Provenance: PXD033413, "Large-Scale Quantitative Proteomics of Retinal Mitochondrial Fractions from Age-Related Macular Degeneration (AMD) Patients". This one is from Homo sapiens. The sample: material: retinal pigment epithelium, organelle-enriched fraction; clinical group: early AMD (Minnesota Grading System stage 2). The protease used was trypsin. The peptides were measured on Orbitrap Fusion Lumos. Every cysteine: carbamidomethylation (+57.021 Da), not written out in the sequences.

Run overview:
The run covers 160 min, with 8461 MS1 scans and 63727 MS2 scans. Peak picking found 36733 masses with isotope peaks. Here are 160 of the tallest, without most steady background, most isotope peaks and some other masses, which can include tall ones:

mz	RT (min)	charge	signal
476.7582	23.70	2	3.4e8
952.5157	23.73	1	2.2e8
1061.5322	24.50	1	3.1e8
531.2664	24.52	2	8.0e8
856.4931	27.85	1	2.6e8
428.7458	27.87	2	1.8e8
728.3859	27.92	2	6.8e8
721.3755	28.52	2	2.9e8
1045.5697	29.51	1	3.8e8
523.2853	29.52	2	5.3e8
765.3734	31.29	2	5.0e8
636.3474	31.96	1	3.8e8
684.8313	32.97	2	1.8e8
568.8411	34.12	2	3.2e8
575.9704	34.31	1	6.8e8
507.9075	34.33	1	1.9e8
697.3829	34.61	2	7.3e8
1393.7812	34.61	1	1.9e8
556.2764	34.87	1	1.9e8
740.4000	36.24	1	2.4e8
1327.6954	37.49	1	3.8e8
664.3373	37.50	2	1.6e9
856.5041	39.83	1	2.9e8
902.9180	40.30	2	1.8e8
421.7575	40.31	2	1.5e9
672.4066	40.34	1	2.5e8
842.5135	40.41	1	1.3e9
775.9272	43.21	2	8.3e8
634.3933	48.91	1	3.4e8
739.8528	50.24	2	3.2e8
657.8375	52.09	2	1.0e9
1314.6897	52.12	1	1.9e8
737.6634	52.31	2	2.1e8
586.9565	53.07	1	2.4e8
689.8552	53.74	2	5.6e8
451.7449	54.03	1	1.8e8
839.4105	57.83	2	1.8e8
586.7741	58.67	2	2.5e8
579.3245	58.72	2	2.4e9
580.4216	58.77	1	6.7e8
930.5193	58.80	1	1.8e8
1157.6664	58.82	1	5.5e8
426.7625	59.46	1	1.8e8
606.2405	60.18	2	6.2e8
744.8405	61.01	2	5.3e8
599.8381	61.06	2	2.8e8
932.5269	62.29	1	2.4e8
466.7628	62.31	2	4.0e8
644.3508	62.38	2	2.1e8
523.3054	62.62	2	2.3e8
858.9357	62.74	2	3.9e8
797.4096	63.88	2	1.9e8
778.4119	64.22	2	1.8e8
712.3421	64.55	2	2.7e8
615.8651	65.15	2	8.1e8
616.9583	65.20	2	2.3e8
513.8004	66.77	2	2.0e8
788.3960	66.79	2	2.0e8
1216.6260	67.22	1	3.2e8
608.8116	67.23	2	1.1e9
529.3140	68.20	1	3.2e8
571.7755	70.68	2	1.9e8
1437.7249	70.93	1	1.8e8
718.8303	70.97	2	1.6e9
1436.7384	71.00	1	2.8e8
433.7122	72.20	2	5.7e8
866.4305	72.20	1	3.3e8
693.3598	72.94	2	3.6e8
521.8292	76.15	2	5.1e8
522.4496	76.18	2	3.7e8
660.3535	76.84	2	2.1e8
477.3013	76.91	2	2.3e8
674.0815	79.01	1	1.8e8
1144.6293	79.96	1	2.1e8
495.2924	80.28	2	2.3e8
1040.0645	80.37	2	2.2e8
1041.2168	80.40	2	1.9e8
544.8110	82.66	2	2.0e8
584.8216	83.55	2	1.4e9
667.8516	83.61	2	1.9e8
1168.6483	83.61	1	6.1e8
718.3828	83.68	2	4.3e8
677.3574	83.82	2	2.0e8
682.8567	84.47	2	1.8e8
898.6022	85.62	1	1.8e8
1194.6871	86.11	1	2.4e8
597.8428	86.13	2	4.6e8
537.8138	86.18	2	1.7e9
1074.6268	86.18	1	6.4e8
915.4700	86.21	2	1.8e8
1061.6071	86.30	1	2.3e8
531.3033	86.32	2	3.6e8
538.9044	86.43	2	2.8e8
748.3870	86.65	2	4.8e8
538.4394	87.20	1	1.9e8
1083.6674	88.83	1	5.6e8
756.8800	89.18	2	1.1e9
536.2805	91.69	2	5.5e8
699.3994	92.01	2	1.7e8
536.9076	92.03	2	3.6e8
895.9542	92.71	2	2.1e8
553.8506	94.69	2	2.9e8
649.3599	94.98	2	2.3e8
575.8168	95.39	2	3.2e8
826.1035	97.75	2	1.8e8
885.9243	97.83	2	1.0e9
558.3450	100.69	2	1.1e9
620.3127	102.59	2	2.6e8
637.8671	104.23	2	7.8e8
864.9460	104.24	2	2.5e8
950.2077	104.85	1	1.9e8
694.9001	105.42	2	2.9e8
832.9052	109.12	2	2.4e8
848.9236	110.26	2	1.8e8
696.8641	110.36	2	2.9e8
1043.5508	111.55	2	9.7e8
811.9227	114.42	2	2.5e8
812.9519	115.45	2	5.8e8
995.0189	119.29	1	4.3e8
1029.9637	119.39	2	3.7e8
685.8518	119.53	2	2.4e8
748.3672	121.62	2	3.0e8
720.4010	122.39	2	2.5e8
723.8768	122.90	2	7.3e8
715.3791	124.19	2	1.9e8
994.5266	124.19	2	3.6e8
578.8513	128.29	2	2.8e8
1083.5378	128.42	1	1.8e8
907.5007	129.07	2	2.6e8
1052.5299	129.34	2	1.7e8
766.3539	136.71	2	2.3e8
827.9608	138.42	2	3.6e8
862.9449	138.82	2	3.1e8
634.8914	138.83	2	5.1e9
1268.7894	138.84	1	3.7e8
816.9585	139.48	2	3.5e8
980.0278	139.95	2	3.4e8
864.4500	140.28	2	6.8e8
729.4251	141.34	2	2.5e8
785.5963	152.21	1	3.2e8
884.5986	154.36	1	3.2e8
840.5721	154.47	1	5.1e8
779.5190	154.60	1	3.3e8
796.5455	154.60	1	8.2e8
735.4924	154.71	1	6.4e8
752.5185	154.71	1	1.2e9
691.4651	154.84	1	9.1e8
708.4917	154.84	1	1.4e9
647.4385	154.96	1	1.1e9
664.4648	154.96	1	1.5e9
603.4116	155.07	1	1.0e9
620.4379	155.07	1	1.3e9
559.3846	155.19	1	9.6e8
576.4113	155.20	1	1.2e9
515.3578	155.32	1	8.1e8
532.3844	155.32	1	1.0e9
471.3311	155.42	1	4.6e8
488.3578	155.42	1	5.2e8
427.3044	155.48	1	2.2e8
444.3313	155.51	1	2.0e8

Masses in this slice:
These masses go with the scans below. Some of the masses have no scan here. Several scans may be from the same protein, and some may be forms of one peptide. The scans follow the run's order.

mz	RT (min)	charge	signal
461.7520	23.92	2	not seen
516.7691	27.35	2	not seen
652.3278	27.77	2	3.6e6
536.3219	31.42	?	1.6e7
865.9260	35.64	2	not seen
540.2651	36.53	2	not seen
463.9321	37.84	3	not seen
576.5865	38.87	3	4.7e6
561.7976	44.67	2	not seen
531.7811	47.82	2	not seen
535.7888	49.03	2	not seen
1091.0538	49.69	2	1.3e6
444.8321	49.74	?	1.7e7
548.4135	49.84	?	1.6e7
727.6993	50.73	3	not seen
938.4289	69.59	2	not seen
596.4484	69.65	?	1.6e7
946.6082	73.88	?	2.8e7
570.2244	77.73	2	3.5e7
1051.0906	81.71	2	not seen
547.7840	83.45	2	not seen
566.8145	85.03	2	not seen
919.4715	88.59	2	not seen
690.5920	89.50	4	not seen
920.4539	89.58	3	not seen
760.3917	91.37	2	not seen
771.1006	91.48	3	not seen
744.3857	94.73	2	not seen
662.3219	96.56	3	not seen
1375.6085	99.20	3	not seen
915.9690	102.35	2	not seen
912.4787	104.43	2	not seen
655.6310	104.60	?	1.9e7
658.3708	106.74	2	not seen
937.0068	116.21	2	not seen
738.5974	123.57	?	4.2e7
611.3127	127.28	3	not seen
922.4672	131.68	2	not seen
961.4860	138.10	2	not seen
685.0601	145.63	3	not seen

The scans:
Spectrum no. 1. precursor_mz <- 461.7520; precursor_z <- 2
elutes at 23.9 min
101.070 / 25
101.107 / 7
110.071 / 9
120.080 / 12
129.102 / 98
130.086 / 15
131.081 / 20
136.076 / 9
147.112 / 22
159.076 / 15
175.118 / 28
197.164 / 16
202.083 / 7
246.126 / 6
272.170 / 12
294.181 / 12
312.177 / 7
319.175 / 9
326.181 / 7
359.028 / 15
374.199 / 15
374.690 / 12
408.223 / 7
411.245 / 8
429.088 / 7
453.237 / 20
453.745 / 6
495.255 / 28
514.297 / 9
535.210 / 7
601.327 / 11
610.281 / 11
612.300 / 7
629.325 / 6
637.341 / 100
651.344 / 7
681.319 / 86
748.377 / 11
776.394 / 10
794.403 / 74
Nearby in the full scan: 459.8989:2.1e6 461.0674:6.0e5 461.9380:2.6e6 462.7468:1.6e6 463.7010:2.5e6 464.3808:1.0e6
Rank 1: KLADSNFK
Conf.: high
Source protein: Prominin-1 (PROM1, O43490)
Labelled peaks: 147.11 y1, 294.18 y2, 408.22 y3, 495.26 y4, 610.28 y5, 681.32 y6, 794.40 y7, 629.33 b6, 776.39 b7, 129.10 y1-H2O, 130.09 y1-NH3, 612.30 b6-NH3, 101.11 a1, 601.33 a6, 453.24 precursor-NH3^2, 120.08 immonium F

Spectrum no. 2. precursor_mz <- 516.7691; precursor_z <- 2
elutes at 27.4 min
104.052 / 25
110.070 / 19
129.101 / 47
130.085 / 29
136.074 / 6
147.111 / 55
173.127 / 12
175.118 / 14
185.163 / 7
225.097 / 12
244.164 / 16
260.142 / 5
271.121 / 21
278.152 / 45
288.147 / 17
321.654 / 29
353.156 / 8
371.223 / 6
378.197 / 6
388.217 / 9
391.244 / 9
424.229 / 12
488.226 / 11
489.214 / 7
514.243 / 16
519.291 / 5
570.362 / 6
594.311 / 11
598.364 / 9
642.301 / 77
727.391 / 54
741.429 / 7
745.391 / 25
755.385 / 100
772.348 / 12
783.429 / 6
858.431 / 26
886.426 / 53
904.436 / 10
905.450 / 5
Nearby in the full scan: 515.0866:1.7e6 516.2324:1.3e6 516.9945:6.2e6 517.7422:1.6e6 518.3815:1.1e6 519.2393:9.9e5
Rank 1: MRPEQIMK
Conf.: high
Source protein: V-type proton ATPase 16 kDa proteolipid subunit c (ATP6V0C, P27449)
Labelled peaks: 147.11 y1, 278.15 y2, 519.29 y4, 745.39 y6, 288.15 b2, 514.24 b4, 642.30 b5, 321.65 b5^2, 755.39 b6, 378.20 b6^2, 886.43 b7, 129.10 y1-H2O, 130.09 y1-NH3, 260.14 y2-H2O, 727.39 y6-H2O, 271.12 b2-NH3, 858.43 a7, 104.05 immonium M

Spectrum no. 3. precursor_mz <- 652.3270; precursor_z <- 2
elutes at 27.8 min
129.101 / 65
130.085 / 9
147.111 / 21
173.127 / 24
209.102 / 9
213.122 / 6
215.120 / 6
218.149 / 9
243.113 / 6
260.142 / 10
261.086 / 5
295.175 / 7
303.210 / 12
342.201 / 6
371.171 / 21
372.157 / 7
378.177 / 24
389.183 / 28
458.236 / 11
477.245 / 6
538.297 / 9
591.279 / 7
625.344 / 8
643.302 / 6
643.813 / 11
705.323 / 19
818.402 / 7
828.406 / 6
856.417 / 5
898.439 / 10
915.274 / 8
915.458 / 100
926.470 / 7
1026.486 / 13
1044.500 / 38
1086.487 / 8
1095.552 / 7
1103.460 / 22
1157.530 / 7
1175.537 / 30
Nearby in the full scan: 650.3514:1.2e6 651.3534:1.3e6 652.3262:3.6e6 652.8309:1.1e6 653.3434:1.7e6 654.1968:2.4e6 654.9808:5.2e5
Rank 1: KMEPLNNVCAK
Conf.: high
Source protein: Chloride channel CLIC-like protein 1 (CLCC1, Q96S66)
Labelled peaks: 147.11 y1, 218.15 y2, 378.18 y3, 477.25 y4, 591.28 y5, 705.32 y6, 818.40 y7, 915.46 y8, 458.24 y8^2, 1044.50 y9, 1175.54 y10, 260.14 b2, 389.18 b3, 926.47 b8, 1086.49 b9, 1157.53 b10, 129.10 y1-H2O, 130.09 y1-NH3, 898.44 y8-NH3, 1026.49 y9-H2O, 243.11 b2-NH3, 371.17 b3-H2O, 372.16 b3-NH3, 643.81 precursor-NH3^2, 261.09 int(ME)

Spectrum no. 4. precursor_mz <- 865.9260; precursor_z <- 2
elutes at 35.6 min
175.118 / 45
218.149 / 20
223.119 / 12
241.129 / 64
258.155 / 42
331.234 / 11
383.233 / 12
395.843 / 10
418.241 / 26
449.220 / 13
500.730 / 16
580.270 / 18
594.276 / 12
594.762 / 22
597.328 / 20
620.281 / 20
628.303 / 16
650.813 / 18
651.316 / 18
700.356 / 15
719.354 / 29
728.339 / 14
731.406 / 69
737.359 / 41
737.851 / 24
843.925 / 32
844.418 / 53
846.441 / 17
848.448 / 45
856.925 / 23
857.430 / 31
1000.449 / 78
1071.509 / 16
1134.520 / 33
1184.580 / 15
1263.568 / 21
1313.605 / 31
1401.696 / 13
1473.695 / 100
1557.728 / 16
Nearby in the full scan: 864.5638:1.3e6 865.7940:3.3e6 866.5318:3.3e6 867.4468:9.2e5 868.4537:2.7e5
Rank 1: TRPLECQDALETAAR
Conf.: high
Source protein: ATP-binding cassette sub-family C member 5 (ABCC5, O15440)
Labelled peaks: 175.12 y1, 418.24 y4, 731.41 y7, 846.44 y8, 1134.52 y10, 1263.57 y11, 1473.70 y13, 737.36 y13^2, 258.16 b2, 597.33 b5, 1000.45 b8, 500.73 b8^2, 1071.51 b9, 1184.58 b10, 1313.61 b11, 728.34 y13-H2O^2, 241.13 b2-NH3, 856.93 precursor-H2O^2, 857.43 precursor-NH3^2

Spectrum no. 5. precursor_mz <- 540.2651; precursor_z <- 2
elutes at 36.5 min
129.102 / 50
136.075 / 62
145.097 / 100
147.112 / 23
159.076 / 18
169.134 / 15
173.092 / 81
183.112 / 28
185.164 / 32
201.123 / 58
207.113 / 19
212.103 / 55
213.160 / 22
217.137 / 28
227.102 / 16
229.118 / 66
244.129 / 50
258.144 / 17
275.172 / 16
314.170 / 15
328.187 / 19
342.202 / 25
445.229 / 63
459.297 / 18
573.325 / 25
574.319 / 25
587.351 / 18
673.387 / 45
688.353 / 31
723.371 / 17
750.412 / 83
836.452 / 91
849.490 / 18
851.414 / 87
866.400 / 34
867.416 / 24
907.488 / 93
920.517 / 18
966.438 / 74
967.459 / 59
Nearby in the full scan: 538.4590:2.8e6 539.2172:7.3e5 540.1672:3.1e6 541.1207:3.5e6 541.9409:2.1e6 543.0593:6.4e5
Rank 1: IDYDKPETV
Conf.: high
Source protein: Prominin-1 (PROM1, O43490)
Labelled peaks: 445.23 y4, 573.33 y5, 688.35 y6, 851.41 y7, 966.44 y8, 229.12 b2, 201.12 a2, 136.08 immonium Y

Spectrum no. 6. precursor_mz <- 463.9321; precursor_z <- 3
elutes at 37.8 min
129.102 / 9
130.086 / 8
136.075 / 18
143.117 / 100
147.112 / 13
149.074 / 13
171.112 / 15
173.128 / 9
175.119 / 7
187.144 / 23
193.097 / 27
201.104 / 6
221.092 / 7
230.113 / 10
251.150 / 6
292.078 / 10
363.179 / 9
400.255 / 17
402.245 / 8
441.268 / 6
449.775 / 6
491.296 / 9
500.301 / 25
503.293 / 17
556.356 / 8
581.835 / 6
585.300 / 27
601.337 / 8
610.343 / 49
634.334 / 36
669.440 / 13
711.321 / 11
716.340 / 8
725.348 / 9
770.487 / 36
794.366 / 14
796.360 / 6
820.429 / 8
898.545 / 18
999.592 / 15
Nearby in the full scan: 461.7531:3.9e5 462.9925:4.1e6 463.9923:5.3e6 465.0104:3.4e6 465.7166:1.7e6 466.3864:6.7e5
Rank 1: GLGYTQTLRPGVK
Conf.: high
Source protein: Non-selective voltage-gated ion channel VDAC3 (VDAC3, Q9Y277)
Labelled peaks: 147.11 y1, 400.26 y4, 556.36 y5, 669.44 y6, 770.49 y7, 898.55 y8, 449.78 y8^2, 999.59 y9, 500.30 y9^2, 581.84 y10^2, 610.34 y11^2, 171.11 b2, 129.10 y1-H2O, 130.09 y1-NH3, 491.30 y9-H2O^2, 601.34 y11-H2O^2, 143.12 a2, 193.10 int(GY-CO), 221.09 int(GY), 230.11 int(TQ), 136.08 immonium Y

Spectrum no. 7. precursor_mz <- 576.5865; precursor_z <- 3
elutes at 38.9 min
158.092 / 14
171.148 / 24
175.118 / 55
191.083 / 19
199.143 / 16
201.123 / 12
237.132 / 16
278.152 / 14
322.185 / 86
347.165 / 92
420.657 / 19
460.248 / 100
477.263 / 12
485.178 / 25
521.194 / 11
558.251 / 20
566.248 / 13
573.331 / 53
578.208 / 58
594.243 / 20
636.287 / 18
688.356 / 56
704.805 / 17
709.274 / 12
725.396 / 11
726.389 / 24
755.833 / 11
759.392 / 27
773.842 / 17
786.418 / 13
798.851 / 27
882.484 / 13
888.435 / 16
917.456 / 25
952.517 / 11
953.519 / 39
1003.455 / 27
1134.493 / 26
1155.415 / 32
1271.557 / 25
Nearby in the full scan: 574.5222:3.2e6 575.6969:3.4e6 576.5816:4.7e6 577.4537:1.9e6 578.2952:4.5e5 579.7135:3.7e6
Rank 1: MSTHHMDEADLLGDR
Conf.: high
Source protein: Retinal-specific phospholipid-transporting ATPase ABCA4 (ABCA4, P78363)
Labelled peaks: 175.12 y1, 347.17 y3, 460.25 y4, 573.33 y5, 688.36 y6, 759.39 y7, 888.44 y8, 1003.46 y9, 1134.49 y10, 1271.56 y11, 636.29 y11^2, 704.81 y12^2, 798.85 y14^2, 594.24 b5, 420.66 b7^2, 485.18 b8^2, 1155.42 b10, 578.21 b10^2, 158.09 y1-NH3, 191.08 a2, 566.25 a5

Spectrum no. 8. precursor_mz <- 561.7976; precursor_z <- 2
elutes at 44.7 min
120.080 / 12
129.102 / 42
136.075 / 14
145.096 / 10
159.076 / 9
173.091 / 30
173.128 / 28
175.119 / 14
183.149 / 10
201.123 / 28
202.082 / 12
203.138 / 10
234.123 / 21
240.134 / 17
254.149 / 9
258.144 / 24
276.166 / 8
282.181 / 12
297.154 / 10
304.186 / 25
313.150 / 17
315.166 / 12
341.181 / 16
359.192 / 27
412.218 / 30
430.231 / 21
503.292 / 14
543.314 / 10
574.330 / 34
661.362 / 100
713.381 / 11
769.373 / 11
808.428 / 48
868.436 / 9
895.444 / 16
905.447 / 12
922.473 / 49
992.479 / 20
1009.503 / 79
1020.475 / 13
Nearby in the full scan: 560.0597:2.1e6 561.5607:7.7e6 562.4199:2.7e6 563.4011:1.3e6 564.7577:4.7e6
Rank 1: ISNFSANLTR
Conf.: high
Source protein: Neuronal acetylcholine receptor subunit alpha-3 (CHRNA3, P32297)
Labelled peaks: 175.12 y1, 276.17 y2, 503.29 y4, 574.33 y5, 661.36 y6, 808.43 y7, 922.47 y8, 1009.50 y9, 201.12 b2, 315.17 b3, 905.45 y8-NH3, 992.48 y9-NH3, 297.15 b3-H2O, 173.13 a2, 159.08 int(SA), 202.08 int(SN), 120.08 immonium F

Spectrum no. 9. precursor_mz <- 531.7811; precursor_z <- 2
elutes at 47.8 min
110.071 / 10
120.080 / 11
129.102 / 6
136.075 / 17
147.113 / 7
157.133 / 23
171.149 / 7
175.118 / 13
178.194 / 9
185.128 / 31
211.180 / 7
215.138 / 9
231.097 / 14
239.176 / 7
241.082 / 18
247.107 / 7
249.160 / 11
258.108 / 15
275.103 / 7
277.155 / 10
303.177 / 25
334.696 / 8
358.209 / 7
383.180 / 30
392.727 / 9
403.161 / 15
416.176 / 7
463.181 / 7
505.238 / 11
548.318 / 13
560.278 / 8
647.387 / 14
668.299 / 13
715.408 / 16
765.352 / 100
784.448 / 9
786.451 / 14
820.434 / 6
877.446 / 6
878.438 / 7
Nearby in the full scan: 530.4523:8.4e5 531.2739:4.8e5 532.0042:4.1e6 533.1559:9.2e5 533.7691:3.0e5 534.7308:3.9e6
Rank 1: ALIPYSDQR
Conf.: high
Source protein: Transmembrane protein 106B (TMEM106B, Q9NUM4)
Labelled peaks: 175.12 y1, 303.18 y2, 505.24 y4, 668.30 y5, 765.35 y6, 383.18 y6^2, 878.44 y7, 185.13 b2, 157.13 a2, 463.18 int(PYSD), 136.08 immonium Y

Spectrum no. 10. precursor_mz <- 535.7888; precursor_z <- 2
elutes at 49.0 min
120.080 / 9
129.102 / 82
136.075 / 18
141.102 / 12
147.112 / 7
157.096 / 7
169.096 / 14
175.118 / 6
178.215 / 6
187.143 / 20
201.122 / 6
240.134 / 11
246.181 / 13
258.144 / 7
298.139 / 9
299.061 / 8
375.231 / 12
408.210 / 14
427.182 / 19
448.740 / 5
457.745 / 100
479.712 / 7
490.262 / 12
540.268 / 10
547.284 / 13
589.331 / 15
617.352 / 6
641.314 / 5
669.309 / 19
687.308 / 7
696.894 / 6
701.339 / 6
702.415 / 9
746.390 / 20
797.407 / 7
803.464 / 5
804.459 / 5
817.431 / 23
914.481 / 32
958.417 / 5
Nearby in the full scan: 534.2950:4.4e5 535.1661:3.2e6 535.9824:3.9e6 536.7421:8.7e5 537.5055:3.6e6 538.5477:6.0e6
Rank 1: GVPAEEIEKV
Conf.: high
Source protein: Retinal-specific phospholipid-transporting ATPase ABCA4 (ABCA4, P78363)
Labelled peaks: 246.18 y2, 617.35 y5, 746.39 y6, 817.43 y7, 914.48 y8, 457.75 y8^2, 157.10 b2, 448.74 y8-H2O^2, 129.10 a2, 141.10 int(PA-CO), 169.10 int(PA), 240.13 int(EK-H2O), 258.14 int(EK), 298.14 int(PAE), 427.18 int(PAEE), 540.27 int(PAEEI), 669.31 int(PAEEIE)

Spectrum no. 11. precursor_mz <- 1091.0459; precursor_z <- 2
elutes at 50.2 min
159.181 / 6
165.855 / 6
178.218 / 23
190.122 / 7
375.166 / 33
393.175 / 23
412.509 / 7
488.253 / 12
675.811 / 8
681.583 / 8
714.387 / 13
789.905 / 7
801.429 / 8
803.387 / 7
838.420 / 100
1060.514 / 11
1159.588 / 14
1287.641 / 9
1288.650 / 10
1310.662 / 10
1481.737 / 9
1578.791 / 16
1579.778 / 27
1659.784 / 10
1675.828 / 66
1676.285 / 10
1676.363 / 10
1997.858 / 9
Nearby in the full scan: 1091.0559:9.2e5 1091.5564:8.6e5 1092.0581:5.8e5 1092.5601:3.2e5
Rank 1: AGYTIPPGHQVCVSPTVNQR
Conf.: fairly high
Source protein: Lanosterol 14-alpha demethylase (CYP51A1, Q16850)
Labelled peaks: 714.39 y6, 801.43 y7, 1060.51 y9, 1159.59 y10, 1287.64 y11, 1481.74 y13, 1578.79 y14, 789.91 y14^2, 1675.83 y15, 838.42 y15^2, 393.18 b4, 375.17 b4-H2O, 488.25 b5-H2O, 1288.65 y11 M+1

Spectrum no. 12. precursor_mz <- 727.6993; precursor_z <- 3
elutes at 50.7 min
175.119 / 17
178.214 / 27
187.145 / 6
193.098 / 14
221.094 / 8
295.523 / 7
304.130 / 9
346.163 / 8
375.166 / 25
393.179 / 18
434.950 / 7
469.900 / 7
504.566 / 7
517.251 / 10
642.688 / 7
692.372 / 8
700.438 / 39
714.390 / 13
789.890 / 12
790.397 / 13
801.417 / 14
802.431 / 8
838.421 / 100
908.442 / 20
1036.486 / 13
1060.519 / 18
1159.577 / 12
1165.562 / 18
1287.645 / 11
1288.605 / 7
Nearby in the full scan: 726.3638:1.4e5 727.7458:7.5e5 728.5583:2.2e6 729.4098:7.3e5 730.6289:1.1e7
The same neutral mass as scan 11, at another charge. Recurring here: scan 11's b4, y6, y7, y9, y10, y11, y14^2 and y15^2.
Rank 1: AGYTIPPGHQVCVSPTVNQR
Conf.: fairly high
Source protein: Lanosterol 14-alpha demethylase (CYP51A1, Q16850)
Labelled peaks: 175.12 y1, 714.39 y6, 801.42 y7, 1060.52 y9, 1159.58 y10, 1287.65 y11, 789.89 y14^2, 838.42 y15^2, 393.18 b4, 375.17 b4-H2O, 193.10 int(GY-CO), 221.09 int(GY), 517.25 int(PPGHQ), 790.40 y14^2 M+1

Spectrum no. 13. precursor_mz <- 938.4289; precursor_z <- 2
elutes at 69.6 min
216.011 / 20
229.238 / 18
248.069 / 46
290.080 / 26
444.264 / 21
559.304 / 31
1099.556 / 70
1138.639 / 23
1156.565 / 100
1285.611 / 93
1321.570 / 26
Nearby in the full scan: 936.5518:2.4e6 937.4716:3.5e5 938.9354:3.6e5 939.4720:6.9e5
Rank 1: SCETLEGPQTVDTWPR
Conf.: fairly high
Source protein: SAM and SH3 domain-containing protein 1 (SASH1, O94885)
Labelled peaks: 559.30 y4, 1099.56 y9, 1156.57 y10, 1285.61 y11, 248.07 b2, 290.08 int(CE)

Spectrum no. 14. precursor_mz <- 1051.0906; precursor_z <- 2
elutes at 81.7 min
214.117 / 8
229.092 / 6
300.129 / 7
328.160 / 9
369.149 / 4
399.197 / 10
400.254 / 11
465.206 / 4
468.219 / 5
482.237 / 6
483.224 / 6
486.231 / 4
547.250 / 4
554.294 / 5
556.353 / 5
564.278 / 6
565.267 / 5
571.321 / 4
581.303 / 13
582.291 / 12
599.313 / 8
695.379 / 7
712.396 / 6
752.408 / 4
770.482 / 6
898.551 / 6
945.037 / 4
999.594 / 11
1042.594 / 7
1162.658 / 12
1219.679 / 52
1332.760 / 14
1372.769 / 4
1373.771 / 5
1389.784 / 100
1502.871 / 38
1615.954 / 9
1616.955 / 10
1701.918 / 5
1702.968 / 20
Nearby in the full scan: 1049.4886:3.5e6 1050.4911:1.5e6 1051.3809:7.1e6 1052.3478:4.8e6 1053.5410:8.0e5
Relative to scan 6, this peptide measures about 711.39 Da heavier. The peaks in common include scan 6's y4, y5, y7, y8 and y9.
Rank 1: VNNASLIGLGYTQTLRPGVK
Conf.: high
Source protein: Non-selective voltage-gated ion channel VDAC3 (VDAC3, Q9Y277)
Labelled peaks: 400.25 y4, 556.35 y5, 770.48 y7, 898.55 y8, 999.59 y9, 1162.66 y10, 1219.68 y11, 1332.76 y12, 1389.78 y13, 1502.87 y14, 1615.95 y15, 1702.97 y16, 214.12 b2, 328.16 b3, 399.20 b4, 486.23 b5, 599.31 b6, 712.40 b7, 1701.92 b16, 1372.77 y13-NH3, 468.22 b5-H2O, 581.30 b6-H2O, 582.29 b6-NH3, 695.38 b7-NH3, 571.32 a6, 1042.59 precursor-NH3^2, 229.09 int(NN), 300.13 int(NNA), 1373.77 y13-NH3 M+1, 1616.96 y15 M+1

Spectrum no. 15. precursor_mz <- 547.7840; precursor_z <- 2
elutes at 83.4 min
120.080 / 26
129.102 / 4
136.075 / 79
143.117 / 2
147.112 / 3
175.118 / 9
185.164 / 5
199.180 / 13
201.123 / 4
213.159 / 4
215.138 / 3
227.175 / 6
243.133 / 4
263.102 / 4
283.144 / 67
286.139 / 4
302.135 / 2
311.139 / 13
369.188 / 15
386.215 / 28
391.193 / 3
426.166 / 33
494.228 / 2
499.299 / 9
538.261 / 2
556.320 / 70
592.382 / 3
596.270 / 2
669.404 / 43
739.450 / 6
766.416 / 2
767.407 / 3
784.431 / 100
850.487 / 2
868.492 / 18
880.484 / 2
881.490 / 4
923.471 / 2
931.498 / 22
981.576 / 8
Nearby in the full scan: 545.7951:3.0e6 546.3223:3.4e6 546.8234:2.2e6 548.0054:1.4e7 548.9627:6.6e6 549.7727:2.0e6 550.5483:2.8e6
Rank 1: YFDLGLPNR
Conf.: high
Source protein: Isocitrate dehydrogenase [NADP], mitochondrial (IDH2, P48735)
Labelled peaks: 175.12 y1, 386.22 y3, 499.30 y4, 556.32 y5, 669.40 y6, 784.43 y7, 931.50 y8, 311.14 b2, 426.17 b3, 596.27 b5, 369.19 y3-NH3, 766.42 y7-H2O, 767.41 y7-NH3, 283.14 a2, 263.10 int(FD), 286.14 int(DLG), 120.08 immonium F, 136.08 immonium Y

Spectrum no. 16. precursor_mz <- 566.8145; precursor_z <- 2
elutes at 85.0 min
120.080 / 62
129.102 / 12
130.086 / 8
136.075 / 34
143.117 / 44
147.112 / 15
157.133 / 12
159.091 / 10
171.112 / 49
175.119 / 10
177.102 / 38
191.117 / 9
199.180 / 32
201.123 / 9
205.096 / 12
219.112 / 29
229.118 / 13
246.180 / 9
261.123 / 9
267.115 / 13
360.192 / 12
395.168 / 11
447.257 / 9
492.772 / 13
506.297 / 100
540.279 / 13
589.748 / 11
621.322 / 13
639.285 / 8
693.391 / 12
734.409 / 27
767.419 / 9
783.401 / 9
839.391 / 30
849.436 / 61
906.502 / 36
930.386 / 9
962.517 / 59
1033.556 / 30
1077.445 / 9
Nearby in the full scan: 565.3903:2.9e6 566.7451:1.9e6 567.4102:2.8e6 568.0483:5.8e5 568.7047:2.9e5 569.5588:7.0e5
Rank 1: VALDLDPYVK
Conf.: high
Source protein: SNARE-associated protein Snapin (SNAPIN, O95295)
Labelled peaks: 147.11 y1, 246.18 y2, 506.30 y4, 621.32 y5, 734.41 y6, 849.44 y7, 962.52 y8, 1033.56 y9, 171.11 b2, 129.10 y1-H2O, 130.09 y1-NH3, 143.12 a2, 201.12 int(LD-CO), 229.12 int(LD), 261.12 int(PY), 360.19 int(PYV), 136.08 immonium Y

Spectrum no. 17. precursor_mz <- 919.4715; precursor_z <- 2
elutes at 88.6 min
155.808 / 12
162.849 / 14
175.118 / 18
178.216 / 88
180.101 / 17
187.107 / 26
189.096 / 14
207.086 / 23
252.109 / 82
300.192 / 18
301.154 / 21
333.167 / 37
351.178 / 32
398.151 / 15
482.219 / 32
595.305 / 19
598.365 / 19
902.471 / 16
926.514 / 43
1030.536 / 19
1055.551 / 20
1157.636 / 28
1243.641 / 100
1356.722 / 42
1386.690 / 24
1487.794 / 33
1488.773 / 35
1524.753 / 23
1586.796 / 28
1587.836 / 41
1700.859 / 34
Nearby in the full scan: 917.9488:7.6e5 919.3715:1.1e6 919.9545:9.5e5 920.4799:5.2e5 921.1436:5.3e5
Rank 1: HNVMISTEWAAPNVLR
Conf.: high
Source protein: Methanethiol oxidase (SELENBP1, Q13228)
Labelled peaks: 175.12 y1, 598.37 y5, 926.51 y8, 1055.55 y9, 1243.64 y11, 1356.72 y12, 1487.79 y13, 1700.86 y15, 252.11 b2, 351.18 b3, 482.22 b4, 595.31 b5, 333.17 b3-H2O

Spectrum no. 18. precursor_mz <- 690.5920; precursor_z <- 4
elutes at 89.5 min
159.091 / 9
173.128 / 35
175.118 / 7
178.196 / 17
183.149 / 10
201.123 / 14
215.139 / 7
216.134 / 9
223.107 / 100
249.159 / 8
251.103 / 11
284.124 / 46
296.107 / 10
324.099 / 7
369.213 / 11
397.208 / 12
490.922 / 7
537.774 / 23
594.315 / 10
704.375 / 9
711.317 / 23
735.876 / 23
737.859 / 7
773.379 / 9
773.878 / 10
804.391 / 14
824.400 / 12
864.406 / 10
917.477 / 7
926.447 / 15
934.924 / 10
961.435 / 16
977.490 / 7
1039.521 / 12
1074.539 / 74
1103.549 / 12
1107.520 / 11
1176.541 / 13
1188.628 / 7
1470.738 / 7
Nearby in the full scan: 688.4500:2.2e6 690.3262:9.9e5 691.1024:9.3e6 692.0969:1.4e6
Rank 1: SYSKPPQCLDIPADLPLCHTVGYK
Conf.: fairly high
Source protein: Secreted frizzled-related protein 5 (SFRP5, Q5T4F7)
Labelled peaks: 704.38 y6, 864.41 y7, 977.49 y8, 1074.54 y9, 537.77 y9^2, 594.32 y10^2, 1470.74 y13, 735.88 y13^2, 490.92 y13^3, 251.10 b2, 1176.54 b10, 223.11 a2, 173.13 int(TV-CO), 201.12 int(TV), 216.13 int(SK), 284.12 int(PAD), 397.21 int(DIPA), 711.32 int(PPQCLD)

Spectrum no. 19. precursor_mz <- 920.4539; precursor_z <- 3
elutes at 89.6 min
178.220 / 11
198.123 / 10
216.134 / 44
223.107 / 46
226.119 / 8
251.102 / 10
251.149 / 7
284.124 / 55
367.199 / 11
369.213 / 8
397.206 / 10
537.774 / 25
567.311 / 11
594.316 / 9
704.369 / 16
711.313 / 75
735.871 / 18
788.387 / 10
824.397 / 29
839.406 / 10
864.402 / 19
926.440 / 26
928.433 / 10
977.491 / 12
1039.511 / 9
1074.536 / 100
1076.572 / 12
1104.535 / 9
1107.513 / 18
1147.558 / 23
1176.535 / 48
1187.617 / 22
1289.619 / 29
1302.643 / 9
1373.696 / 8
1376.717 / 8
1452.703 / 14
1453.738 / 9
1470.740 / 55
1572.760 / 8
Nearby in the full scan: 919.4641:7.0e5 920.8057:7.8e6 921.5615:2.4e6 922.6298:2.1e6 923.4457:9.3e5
Same neutral mass as scan 18, at another charge and at about the same time. The peaks in common include that scan's y6, y7, y8, y9, y9^2, y10^2, y13 and y13^2.
Rank 1: SYSKPPQCLDIPADLPLCHTVGYK
Conf.: high
Source protein: Secreted frizzled-related protein 5 (SFRP5, Q5T4F7)
Labelled peaks: 367.20 y3, 567.31 y5, 704.37 y6, 864.40 y7, 977.49 y8, 1074.54 y9, 537.77 y9^2, 1187.62 y10, 594.32 y10^2, 1302.64 y11, 1373.70 y12, 1470.74 y13, 735.87 y13^2, 251.10 b2, 788.39 b7, 1176.54 b10, 1289.62 b11, 1572.76 b14, 1147.56 b20^2, 1452.70 y13-H2O, 1453.74 y13-NH3, 223.11 a2, 198.12 int(PQ-CO), 216.13 int(SK), 226.12 int(PQ), 284.12 int(PAD), 397.21 int(DIPA), 711.31 int(PPQCLD)

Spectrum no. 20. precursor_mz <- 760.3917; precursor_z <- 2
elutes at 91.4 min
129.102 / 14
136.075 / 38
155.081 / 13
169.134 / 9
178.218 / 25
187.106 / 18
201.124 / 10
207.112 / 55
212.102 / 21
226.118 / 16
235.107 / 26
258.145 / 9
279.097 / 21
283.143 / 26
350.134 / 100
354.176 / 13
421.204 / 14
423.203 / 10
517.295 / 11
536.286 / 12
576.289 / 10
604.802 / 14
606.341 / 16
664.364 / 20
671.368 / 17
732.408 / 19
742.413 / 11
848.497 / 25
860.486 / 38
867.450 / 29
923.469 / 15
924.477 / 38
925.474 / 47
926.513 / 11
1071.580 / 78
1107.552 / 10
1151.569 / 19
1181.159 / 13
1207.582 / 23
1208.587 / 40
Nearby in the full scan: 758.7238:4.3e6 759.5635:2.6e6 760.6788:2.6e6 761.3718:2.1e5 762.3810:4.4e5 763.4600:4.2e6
Rank 1: AYDVPNPVFLEQK
Conf.: high
Source protein: Lanosterol 14-alpha demethylase (CYP51A1, Q16850)
Labelled peaks: 517.30 y4, 664.36 y5, 860.49 y7, 1071.58 y9, 235.11 b2, 350.13 b3, 129.10 y1-H2O, 258.15 y2-NH3, 207.11 a2, 212.10 int(PN), 279.10 int(YD), 136.08 immonium Y

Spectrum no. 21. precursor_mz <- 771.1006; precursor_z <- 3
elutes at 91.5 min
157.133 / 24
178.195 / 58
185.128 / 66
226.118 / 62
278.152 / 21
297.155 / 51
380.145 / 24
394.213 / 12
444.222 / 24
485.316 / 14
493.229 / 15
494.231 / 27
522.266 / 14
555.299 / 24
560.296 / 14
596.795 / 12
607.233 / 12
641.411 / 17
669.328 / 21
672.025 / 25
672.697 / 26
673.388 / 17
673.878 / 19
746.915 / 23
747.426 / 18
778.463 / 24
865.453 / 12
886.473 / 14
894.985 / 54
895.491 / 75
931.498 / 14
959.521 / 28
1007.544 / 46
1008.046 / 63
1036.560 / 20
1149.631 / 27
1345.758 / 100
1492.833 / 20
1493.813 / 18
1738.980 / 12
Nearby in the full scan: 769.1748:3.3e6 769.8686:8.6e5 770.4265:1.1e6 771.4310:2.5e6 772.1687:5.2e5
Rank 1: LALPGAPAQFPVLEEHRPLQK
Conf.: high
Source protein: GDP-fucose protein O-fucosyltransferase 1 (POFUT1, Q9H488)
Labelled peaks: 485.32 y4, 641.41 y5, 778.46 y6, 1036.56 y8, 1149.63 y9, 1345.76 y11, 673.39 y11^2, 1492.83 y12, 746.92 y12^2, 894.99 y15^2, 1007.54 y18^2, 185.13 b2, 886.47 y15-NH3^2, 157.13 a2, 226.12 int(PGA), 297.16 int(PAQ), 444.22 int(PAQF), 522.27 int(PGAPAQ), 895.49 y15^2 M+1, 1008.05 y18^2 M+1

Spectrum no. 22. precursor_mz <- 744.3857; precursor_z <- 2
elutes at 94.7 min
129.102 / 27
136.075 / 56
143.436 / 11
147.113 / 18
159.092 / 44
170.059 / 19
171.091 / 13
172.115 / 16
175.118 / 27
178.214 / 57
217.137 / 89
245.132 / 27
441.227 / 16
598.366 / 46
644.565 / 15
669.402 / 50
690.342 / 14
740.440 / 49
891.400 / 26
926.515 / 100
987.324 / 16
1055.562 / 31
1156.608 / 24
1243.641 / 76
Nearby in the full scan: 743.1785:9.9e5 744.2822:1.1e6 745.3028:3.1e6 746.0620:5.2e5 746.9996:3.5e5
Compared with scan 17, this peptide measures about 350.17 Da lighter. The peaks in common include that scan's y1, y5, y8, y9 and y11. Moved by the same mass: scan 17's b5 to 245.13 (b2 here).
Rank 1: MISTEWAAPNVLR
Conf.: high
Source protein: Methanethiol oxidase (SELENBP1, Q13228)
Labelled peaks: 175.12 y1, 598.37 y5, 669.40 y6, 740.44 y7, 926.52 y8, 1055.56 y9, 1156.61 y10, 1243.64 y11, 245.13 b2, 217.14 a2, 159.09 immonium W

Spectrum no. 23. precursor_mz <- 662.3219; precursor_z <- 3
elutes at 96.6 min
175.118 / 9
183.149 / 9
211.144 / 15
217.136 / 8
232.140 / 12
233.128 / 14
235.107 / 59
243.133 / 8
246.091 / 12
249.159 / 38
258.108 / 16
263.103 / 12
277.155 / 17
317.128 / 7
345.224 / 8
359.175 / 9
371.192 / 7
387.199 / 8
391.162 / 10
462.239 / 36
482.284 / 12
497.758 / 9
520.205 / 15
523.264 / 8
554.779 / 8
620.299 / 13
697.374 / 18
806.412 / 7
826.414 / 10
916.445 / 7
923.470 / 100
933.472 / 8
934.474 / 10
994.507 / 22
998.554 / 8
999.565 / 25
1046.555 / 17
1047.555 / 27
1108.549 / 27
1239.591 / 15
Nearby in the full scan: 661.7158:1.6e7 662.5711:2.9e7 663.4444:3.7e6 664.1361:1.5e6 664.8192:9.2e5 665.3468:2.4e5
Rank 1: DFQELLMNAPESQHLGR
Conf.: high
Source protein: Retinal-specific phospholipid-transporting ATPase ABCA4 (ABCA4, P78363)
Labelled peaks: 175.12 y1, 232.14 y2, 345.22 y3, 482.28 y4, 697.37 y6, 826.41 y7, 923.47 y8, 462.24 y8^2, 994.51 y9, 497.76 y9^2, 1108.55 y10, 554.78 y10^2, 1239.59 y11, 620.30 y11^2, 263.10 b2, 391.16 b3, 520.21 b4, 235.11 a2, 243.13 int(EL), 246.09 int(MN), 258.11 int(QE), 317.13 int(MNA), 359.18 int(LMN), 371.19 int(QEL)

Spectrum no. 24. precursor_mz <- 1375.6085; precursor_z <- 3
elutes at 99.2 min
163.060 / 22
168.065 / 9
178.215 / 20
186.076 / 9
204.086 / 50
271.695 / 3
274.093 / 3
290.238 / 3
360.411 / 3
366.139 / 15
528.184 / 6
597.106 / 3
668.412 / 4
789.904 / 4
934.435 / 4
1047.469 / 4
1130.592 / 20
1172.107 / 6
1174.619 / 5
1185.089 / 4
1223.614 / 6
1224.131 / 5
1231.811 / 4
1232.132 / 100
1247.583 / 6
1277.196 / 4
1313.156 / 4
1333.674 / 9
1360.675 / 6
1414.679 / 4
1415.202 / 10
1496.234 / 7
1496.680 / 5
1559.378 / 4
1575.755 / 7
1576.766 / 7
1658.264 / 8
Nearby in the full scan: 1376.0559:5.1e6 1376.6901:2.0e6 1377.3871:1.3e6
Rank 1: DRSPEEYGITVISQPLN[Glycan:HexNAc2Hex9]LTK
Conf.: fairly high
Source protein: Retinal-specific phospholipid-transporting ATPase ABCA4 (ABCA4, P78363)
Labelled peaks: 1047.47 b9, 1247.58 b11, 1360.68 b12, 1575.76 b14, 168.07 oxonium HexNAc-2H2O, 186.08 oxonium HexNAc-H2O, 204.09 oxonium HexNAc, 366.14 oxonium HexHexNAc, 528.18 oxonium Hex2HexNAc, 1130.59 Y0^2, 1232.13 Y1^2, 1333.67 Y2^2, 1414.68 Y3^2, 1576.77 Y5^2

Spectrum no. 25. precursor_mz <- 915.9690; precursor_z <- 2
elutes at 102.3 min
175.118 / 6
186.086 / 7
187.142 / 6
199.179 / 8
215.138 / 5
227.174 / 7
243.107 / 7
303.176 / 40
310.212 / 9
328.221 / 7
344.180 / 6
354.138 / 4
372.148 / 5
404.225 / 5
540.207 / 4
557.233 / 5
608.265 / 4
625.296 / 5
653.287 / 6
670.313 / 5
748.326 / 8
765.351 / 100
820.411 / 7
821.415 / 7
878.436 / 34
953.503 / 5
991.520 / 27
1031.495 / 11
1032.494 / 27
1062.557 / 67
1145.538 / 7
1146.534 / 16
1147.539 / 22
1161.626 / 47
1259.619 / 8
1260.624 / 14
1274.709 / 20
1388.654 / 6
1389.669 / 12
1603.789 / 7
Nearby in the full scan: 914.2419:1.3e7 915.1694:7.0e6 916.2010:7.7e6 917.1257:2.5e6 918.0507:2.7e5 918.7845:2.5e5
Compared with scan 9, the neutral mass is about 768.38 Da heavier. Recurring here: that scan's y1, y2, y6 and y7. Moved by the same mass: that scan's b2 to 953.50 (b9 here).
Rank 1: GQENQLVALIPYSDQR
Conf.: high
Source protein: Transmembrane protein 106B (TMEM106B, Q9NUM4)
Labelled peaks: 175.12 y1, 303.18 y2, 765.35 y6, 878.44 y7, 991.52 y8, 1062.56 y9, 1161.63 y10, 1274.71 y11, 186.09 b2, 557.23 b5, 670.31 b6, 953.50 b9, 748.33 y6-NH3, 540.21 b5-NH3, 653.29 b6-NH3, 243.11 int(NQ), 354.14 int(QEN-H2O), 372.15 int(QEN)
Likely interfering peptide: LITIEINPDCAAITQR, charge 2, m/z 914.48; its peaks: 227.17 b2, 328.22 b3, 404.23 y3, 1031.50 y9, 1145.54 y10

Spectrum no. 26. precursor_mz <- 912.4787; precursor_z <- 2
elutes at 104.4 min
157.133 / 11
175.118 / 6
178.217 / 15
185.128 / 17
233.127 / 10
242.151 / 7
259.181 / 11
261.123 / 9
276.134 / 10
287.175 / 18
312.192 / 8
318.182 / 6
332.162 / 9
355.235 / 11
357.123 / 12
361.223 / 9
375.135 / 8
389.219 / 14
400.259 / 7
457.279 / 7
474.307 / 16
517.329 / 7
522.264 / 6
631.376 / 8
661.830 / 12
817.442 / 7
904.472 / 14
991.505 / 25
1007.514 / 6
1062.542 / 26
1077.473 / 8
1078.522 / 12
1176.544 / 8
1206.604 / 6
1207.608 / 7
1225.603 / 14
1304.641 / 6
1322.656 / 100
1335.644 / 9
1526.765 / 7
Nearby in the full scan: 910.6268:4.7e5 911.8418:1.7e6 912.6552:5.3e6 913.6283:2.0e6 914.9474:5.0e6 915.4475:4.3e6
Rank 1: ALLGFPYASSGENTGIVK
Conf.: high
Source protein: Protein sel-1 homolog 3 (SEL1L3, Q68CR1)
Labelled peaks: 517.33 y5, 631.38 y6, 817.44 y8, 904.47 y9, 991.51 y10, 1062.54 y11, 1225.60 y12, 1322.66 y13, 661.83 y13^2, 185.13 b2, 355.24 b4, 1007.51 b10, 1304.64 y13-H2O, 157.13 a2, 233.13 int(PY-CO), 261.12 int(PY), 318.18 int(LGF), 332.16 int(PYA)

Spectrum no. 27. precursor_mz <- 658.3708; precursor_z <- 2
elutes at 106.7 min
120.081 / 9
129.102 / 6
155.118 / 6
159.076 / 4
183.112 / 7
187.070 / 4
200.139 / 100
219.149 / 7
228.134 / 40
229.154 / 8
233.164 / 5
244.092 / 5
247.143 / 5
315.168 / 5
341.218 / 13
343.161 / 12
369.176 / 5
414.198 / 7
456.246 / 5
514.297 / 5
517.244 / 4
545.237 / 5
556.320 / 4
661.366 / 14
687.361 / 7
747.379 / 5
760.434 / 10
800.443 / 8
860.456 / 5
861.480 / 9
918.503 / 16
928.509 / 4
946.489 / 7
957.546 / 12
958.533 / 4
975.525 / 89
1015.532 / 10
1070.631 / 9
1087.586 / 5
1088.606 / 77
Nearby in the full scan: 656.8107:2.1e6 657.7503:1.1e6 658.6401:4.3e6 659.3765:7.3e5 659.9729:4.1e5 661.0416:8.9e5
Rank 1: NILGGTVFREPI
Conf.: high
Source protein: Isocitrate dehydrogenase [NADP], mitochondrial (IDH2, P48735)
Labelled peaks: 229.15 y2, 514.30 y4, 661.37 y5, 760.43 y6, 861.48 y7, 918.50 y8, 975.53 y9, 1088.61 y10, 228.13 b2, 341.22 b3, 1087.59 b10, 200.14 a2, 159.08 int(GT), 219.15 int(VF-CO), 247.14 int(VF), 315.17 int(GGTV), 120.08 immonium F

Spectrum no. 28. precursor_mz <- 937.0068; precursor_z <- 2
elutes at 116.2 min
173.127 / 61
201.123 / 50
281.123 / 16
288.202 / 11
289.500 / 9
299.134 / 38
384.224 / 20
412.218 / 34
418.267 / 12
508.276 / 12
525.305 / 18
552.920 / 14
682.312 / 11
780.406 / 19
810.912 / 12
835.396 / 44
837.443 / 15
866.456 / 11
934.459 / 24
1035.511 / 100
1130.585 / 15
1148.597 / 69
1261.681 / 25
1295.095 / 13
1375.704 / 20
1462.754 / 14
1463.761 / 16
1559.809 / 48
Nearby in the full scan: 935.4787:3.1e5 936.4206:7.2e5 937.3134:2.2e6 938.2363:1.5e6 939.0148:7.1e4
Rank 1: SILPSNLLTVCQEGTLK
Conf.: high
Source protein: Phosphatidylinositol 4-kinase alpha (PI4KA, P42356)
Labelled peaks: 418.27 y4, 835.40 y7, 934.46 y8, 1035.51 y9, 1148.60 y10, 1261.68 y11, 1462.75 y13, 1559.81 y14, 780.41 y14^2, 201.12 b2, 1130.59 y10-H2O, 173.13 a2, 281.12 int(PSN-H2O), 299.13 int(PSN), 412.22 int(LPSN), 525.31 int(PSNLL), 1463.76 y13 M+1

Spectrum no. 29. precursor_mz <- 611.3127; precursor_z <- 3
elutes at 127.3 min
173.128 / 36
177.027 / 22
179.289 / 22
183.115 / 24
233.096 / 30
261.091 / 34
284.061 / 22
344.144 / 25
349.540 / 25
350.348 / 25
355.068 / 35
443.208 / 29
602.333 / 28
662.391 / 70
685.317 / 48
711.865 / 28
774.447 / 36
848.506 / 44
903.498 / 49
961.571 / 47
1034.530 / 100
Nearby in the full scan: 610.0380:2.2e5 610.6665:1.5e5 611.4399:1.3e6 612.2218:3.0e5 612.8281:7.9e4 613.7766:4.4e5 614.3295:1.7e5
Rank 1: VDEVNQIMETNLWLK
Conf.: fairly high
Source protein: Neuronal acetylcholine receptor subunit alpha-3 (CHRNA3, P32297)
Labelled peaks: 774.45 y6, 903.50 y7, 1034.53 y8, 344.14 b3, 443.21 b4, 685.32 b6

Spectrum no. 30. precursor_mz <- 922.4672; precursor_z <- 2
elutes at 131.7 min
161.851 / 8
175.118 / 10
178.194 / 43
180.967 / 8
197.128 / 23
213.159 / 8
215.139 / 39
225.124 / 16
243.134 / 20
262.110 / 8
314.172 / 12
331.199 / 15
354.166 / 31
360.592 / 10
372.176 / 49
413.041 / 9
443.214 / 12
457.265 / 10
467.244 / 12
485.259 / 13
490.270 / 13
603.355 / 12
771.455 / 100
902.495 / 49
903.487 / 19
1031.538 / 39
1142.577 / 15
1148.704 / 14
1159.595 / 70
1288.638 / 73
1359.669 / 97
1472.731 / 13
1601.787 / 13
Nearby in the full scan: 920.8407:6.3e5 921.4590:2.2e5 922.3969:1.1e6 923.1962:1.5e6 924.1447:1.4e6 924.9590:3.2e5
Rank 1: EIEIAEQEMPALMALR
Conf.: high
Source protein: Adenosylhomocysteinase 3 (AHCYL2, Q96HN2)
Labelled peaks: 175.12 y1, 771.46 y7, 902.50 y8, 1031.54 y9, 1159.60 y10, 1288.64 y11, 1359.67 y12, 1601.79 y14, 243.13 b2, 372.18 b3, 485.26 b4, 1142.58 y10-NH3, 225.12 b2-H2O, 354.17 b3-H2O, 467.24 b4-H2O, 215.14 a2, 457.27 a4, 314.17 int(EIA), 443.21 int(EIAE)

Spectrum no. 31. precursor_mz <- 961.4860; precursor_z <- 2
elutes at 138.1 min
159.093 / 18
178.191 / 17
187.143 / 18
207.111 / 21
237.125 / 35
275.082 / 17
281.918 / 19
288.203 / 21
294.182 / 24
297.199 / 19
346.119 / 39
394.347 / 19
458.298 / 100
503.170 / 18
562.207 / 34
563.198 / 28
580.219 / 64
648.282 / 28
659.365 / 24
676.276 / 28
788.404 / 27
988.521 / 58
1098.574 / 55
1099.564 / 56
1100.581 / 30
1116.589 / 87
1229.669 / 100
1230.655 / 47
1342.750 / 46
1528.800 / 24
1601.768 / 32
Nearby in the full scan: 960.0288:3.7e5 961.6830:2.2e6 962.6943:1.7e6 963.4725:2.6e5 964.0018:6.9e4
Rank 1: SFCNALIQSLESNPLTK
Conf.: fairly high
Source protein: Retinal-specific phospholipid-transporting ATPase ABCA4 (ABCA4, P78363)
Labelled peaks: 458.30 y4, 659.37 y6, 788.40 y7, 988.52 y9, 1116.59 y10, 1229.67 y11, 1342.75 y12, 580.22 b5, 1098.57 y10-H2O, 1099.56 y10-NH3, 562.21 b5-H2O, 563.20 b5-NH3, 676.28 b6-NH3, 207.11 a2, 275.08 int(CN), 346.12 int(CNA)

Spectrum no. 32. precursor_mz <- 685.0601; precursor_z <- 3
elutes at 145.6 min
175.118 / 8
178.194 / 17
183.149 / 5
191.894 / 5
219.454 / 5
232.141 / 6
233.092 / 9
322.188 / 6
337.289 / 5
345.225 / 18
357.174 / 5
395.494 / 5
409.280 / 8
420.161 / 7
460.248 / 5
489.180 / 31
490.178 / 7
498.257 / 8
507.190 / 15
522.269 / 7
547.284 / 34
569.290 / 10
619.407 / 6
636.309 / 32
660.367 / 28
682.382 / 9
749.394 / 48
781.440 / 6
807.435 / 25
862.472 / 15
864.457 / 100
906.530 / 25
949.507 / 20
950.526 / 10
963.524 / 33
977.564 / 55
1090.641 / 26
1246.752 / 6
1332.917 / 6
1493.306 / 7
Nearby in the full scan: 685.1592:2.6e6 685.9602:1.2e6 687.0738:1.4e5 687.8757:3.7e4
Rank 1: LPVVPITGEALVGFLSDLGR
Conf.: high
Source protein: Retinal-specific phospholipid-transporting ATPase ABCA4 (ABCA4, P78363)
Labelled peaks: 175.12 y1, 232.14 y2, 345.23 y3, 460.25 y4, 547.28 y5, 660.37 y6, 807.44 y7, 864.46 y8, 963.52 y9, 409.28 b4, 906.53 b9, 977.56 b10, 1090.64 b11, 1246.75 b13, 183.15 a2, 498.26 int(PITGE), 569.29 int(PITGEA)

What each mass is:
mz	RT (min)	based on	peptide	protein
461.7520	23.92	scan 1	KLADSNFK	PROM1
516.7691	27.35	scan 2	MRPEQIMK	ATP6V0C
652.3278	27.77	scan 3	KMEPLNNVCAK	CLCC1
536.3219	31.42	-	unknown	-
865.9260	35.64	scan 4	TRPLECQDALETAAR	ABCC5
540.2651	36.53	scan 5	IDYDKPETV	PROM1
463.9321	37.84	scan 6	GLGYTQTLRPGVK	VDAC3
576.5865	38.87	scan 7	MSTHHMDEADLLGDR	ABCA4
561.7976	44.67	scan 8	ISNFSANLTR	CHRNA3
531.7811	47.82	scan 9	ALIPYSDQR	TMEM106B
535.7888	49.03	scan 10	GVPAEEIEKV	ABCA4
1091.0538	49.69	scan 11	AGYTIPPGHQVCVSPTVNQR	CYP51A1
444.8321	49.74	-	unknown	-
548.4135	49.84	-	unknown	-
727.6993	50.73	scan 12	AGYTIPPGHQVCVSPTVNQR	CYP51A1
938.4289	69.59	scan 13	SCETLEGPQTVDTWPR	SASH1
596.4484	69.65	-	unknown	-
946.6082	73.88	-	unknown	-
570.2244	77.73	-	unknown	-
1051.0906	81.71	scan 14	VNNASLIGLGYTQTLRPGVK	VDAC3
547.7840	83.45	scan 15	YFDLGLPNR	IDH2
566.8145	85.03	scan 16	VALDLDPYVK	SNAPIN
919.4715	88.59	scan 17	HNVMISTEWAAPNVLR	SELENBP1
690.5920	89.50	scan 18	SYSKPPQCLDIPADLPLCHTVGYK	SFRP5
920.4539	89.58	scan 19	SYSKPPQCLDIPADLPLCHTVGYK	SFRP5
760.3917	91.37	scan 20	AYDVPNPVFLEQK	CYP51A1
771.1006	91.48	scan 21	LALPGAPAQFPVLEEHRPLQK	POFUT1
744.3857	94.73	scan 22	MISTEWAAPNVLR	SELENBP1
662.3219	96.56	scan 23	DFQELLMNAPESQHLGR	ABCA4
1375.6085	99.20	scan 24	DRSPEEYGITVISQPLN[Glycan:HexNAc2Hex9]LTK	ABCA4
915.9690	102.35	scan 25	GQENQLVALIPYSDQR	TMEM106B
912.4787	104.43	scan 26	ALLGFPYASSGENTGIVK	SEL1L3
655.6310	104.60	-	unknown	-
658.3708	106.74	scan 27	NILGGTVFREPI	IDH2
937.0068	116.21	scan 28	SILPSNLLTVCQEGTLK	PI4KA
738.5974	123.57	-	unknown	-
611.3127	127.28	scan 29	VDEVNQIMETNLWLK	CHRNA3
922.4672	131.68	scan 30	EIEIAEQEMPALMALR	AHCYL2
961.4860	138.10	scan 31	SFCNALIQSLESNPLTK	ABCA4
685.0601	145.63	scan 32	LPVVPITGEALVGFLSDLGR	ABCA4

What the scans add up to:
- Scans 1 and 5: 2 peptides of Prominin-1 (PROM1, O43490). These scans cover residues 88-96 and 192-199 of its 865 residues.
- Scans 6 and 14: 2 peptides of Non-selective voltage-gated ion channel VDAC3 (VDAC3, Q9Y277). These scans cover residues 237-256 of its 283 residues.
- Scans 7, 10, 23, 24, 31 and 32: 6 peptides of Retinal-specific phospholipid-transporting ATPase ABCA4 (ABCA4, P78363). These scans cover residues 108-124, 368-384, 1115-1129, 1566-1585, 1646-1665 and 2041-2050 of its 2273 residues.
- Scans 8 and 29: 2 peptides of Neuronal acetylcholine receptor subunit alpha-3 (CHRNA3, P32297). These scans cover residues 74-88 and 412-421 of its 505 residues.
- Scans 9 and 25: 2 peptides of Transmembrane protein 106B (TMEM106B, Q9NUM4). These scans cover residues 73-88 of its 274 residues.
- Scans 11, 12 and 20: 2 peptides of Lanosterol 14-alpha demethylase (CYP51A1, Q16850). These scans cover residues 150-162 and 397-416 of its 509 residues.
- Scans 15 and 27: 2 peptides of Isocitrate dehydrogenase [NADP], mitochondrial (IDH2, P48735). These scans cover residues 81-89 and 141-152 of its 452 residues.
- Scans 17 and 22: 2 peptides of Methanethiol oxidase (SELENBP1, Q13228). These scans cover residues 196-211 of its 472 residues.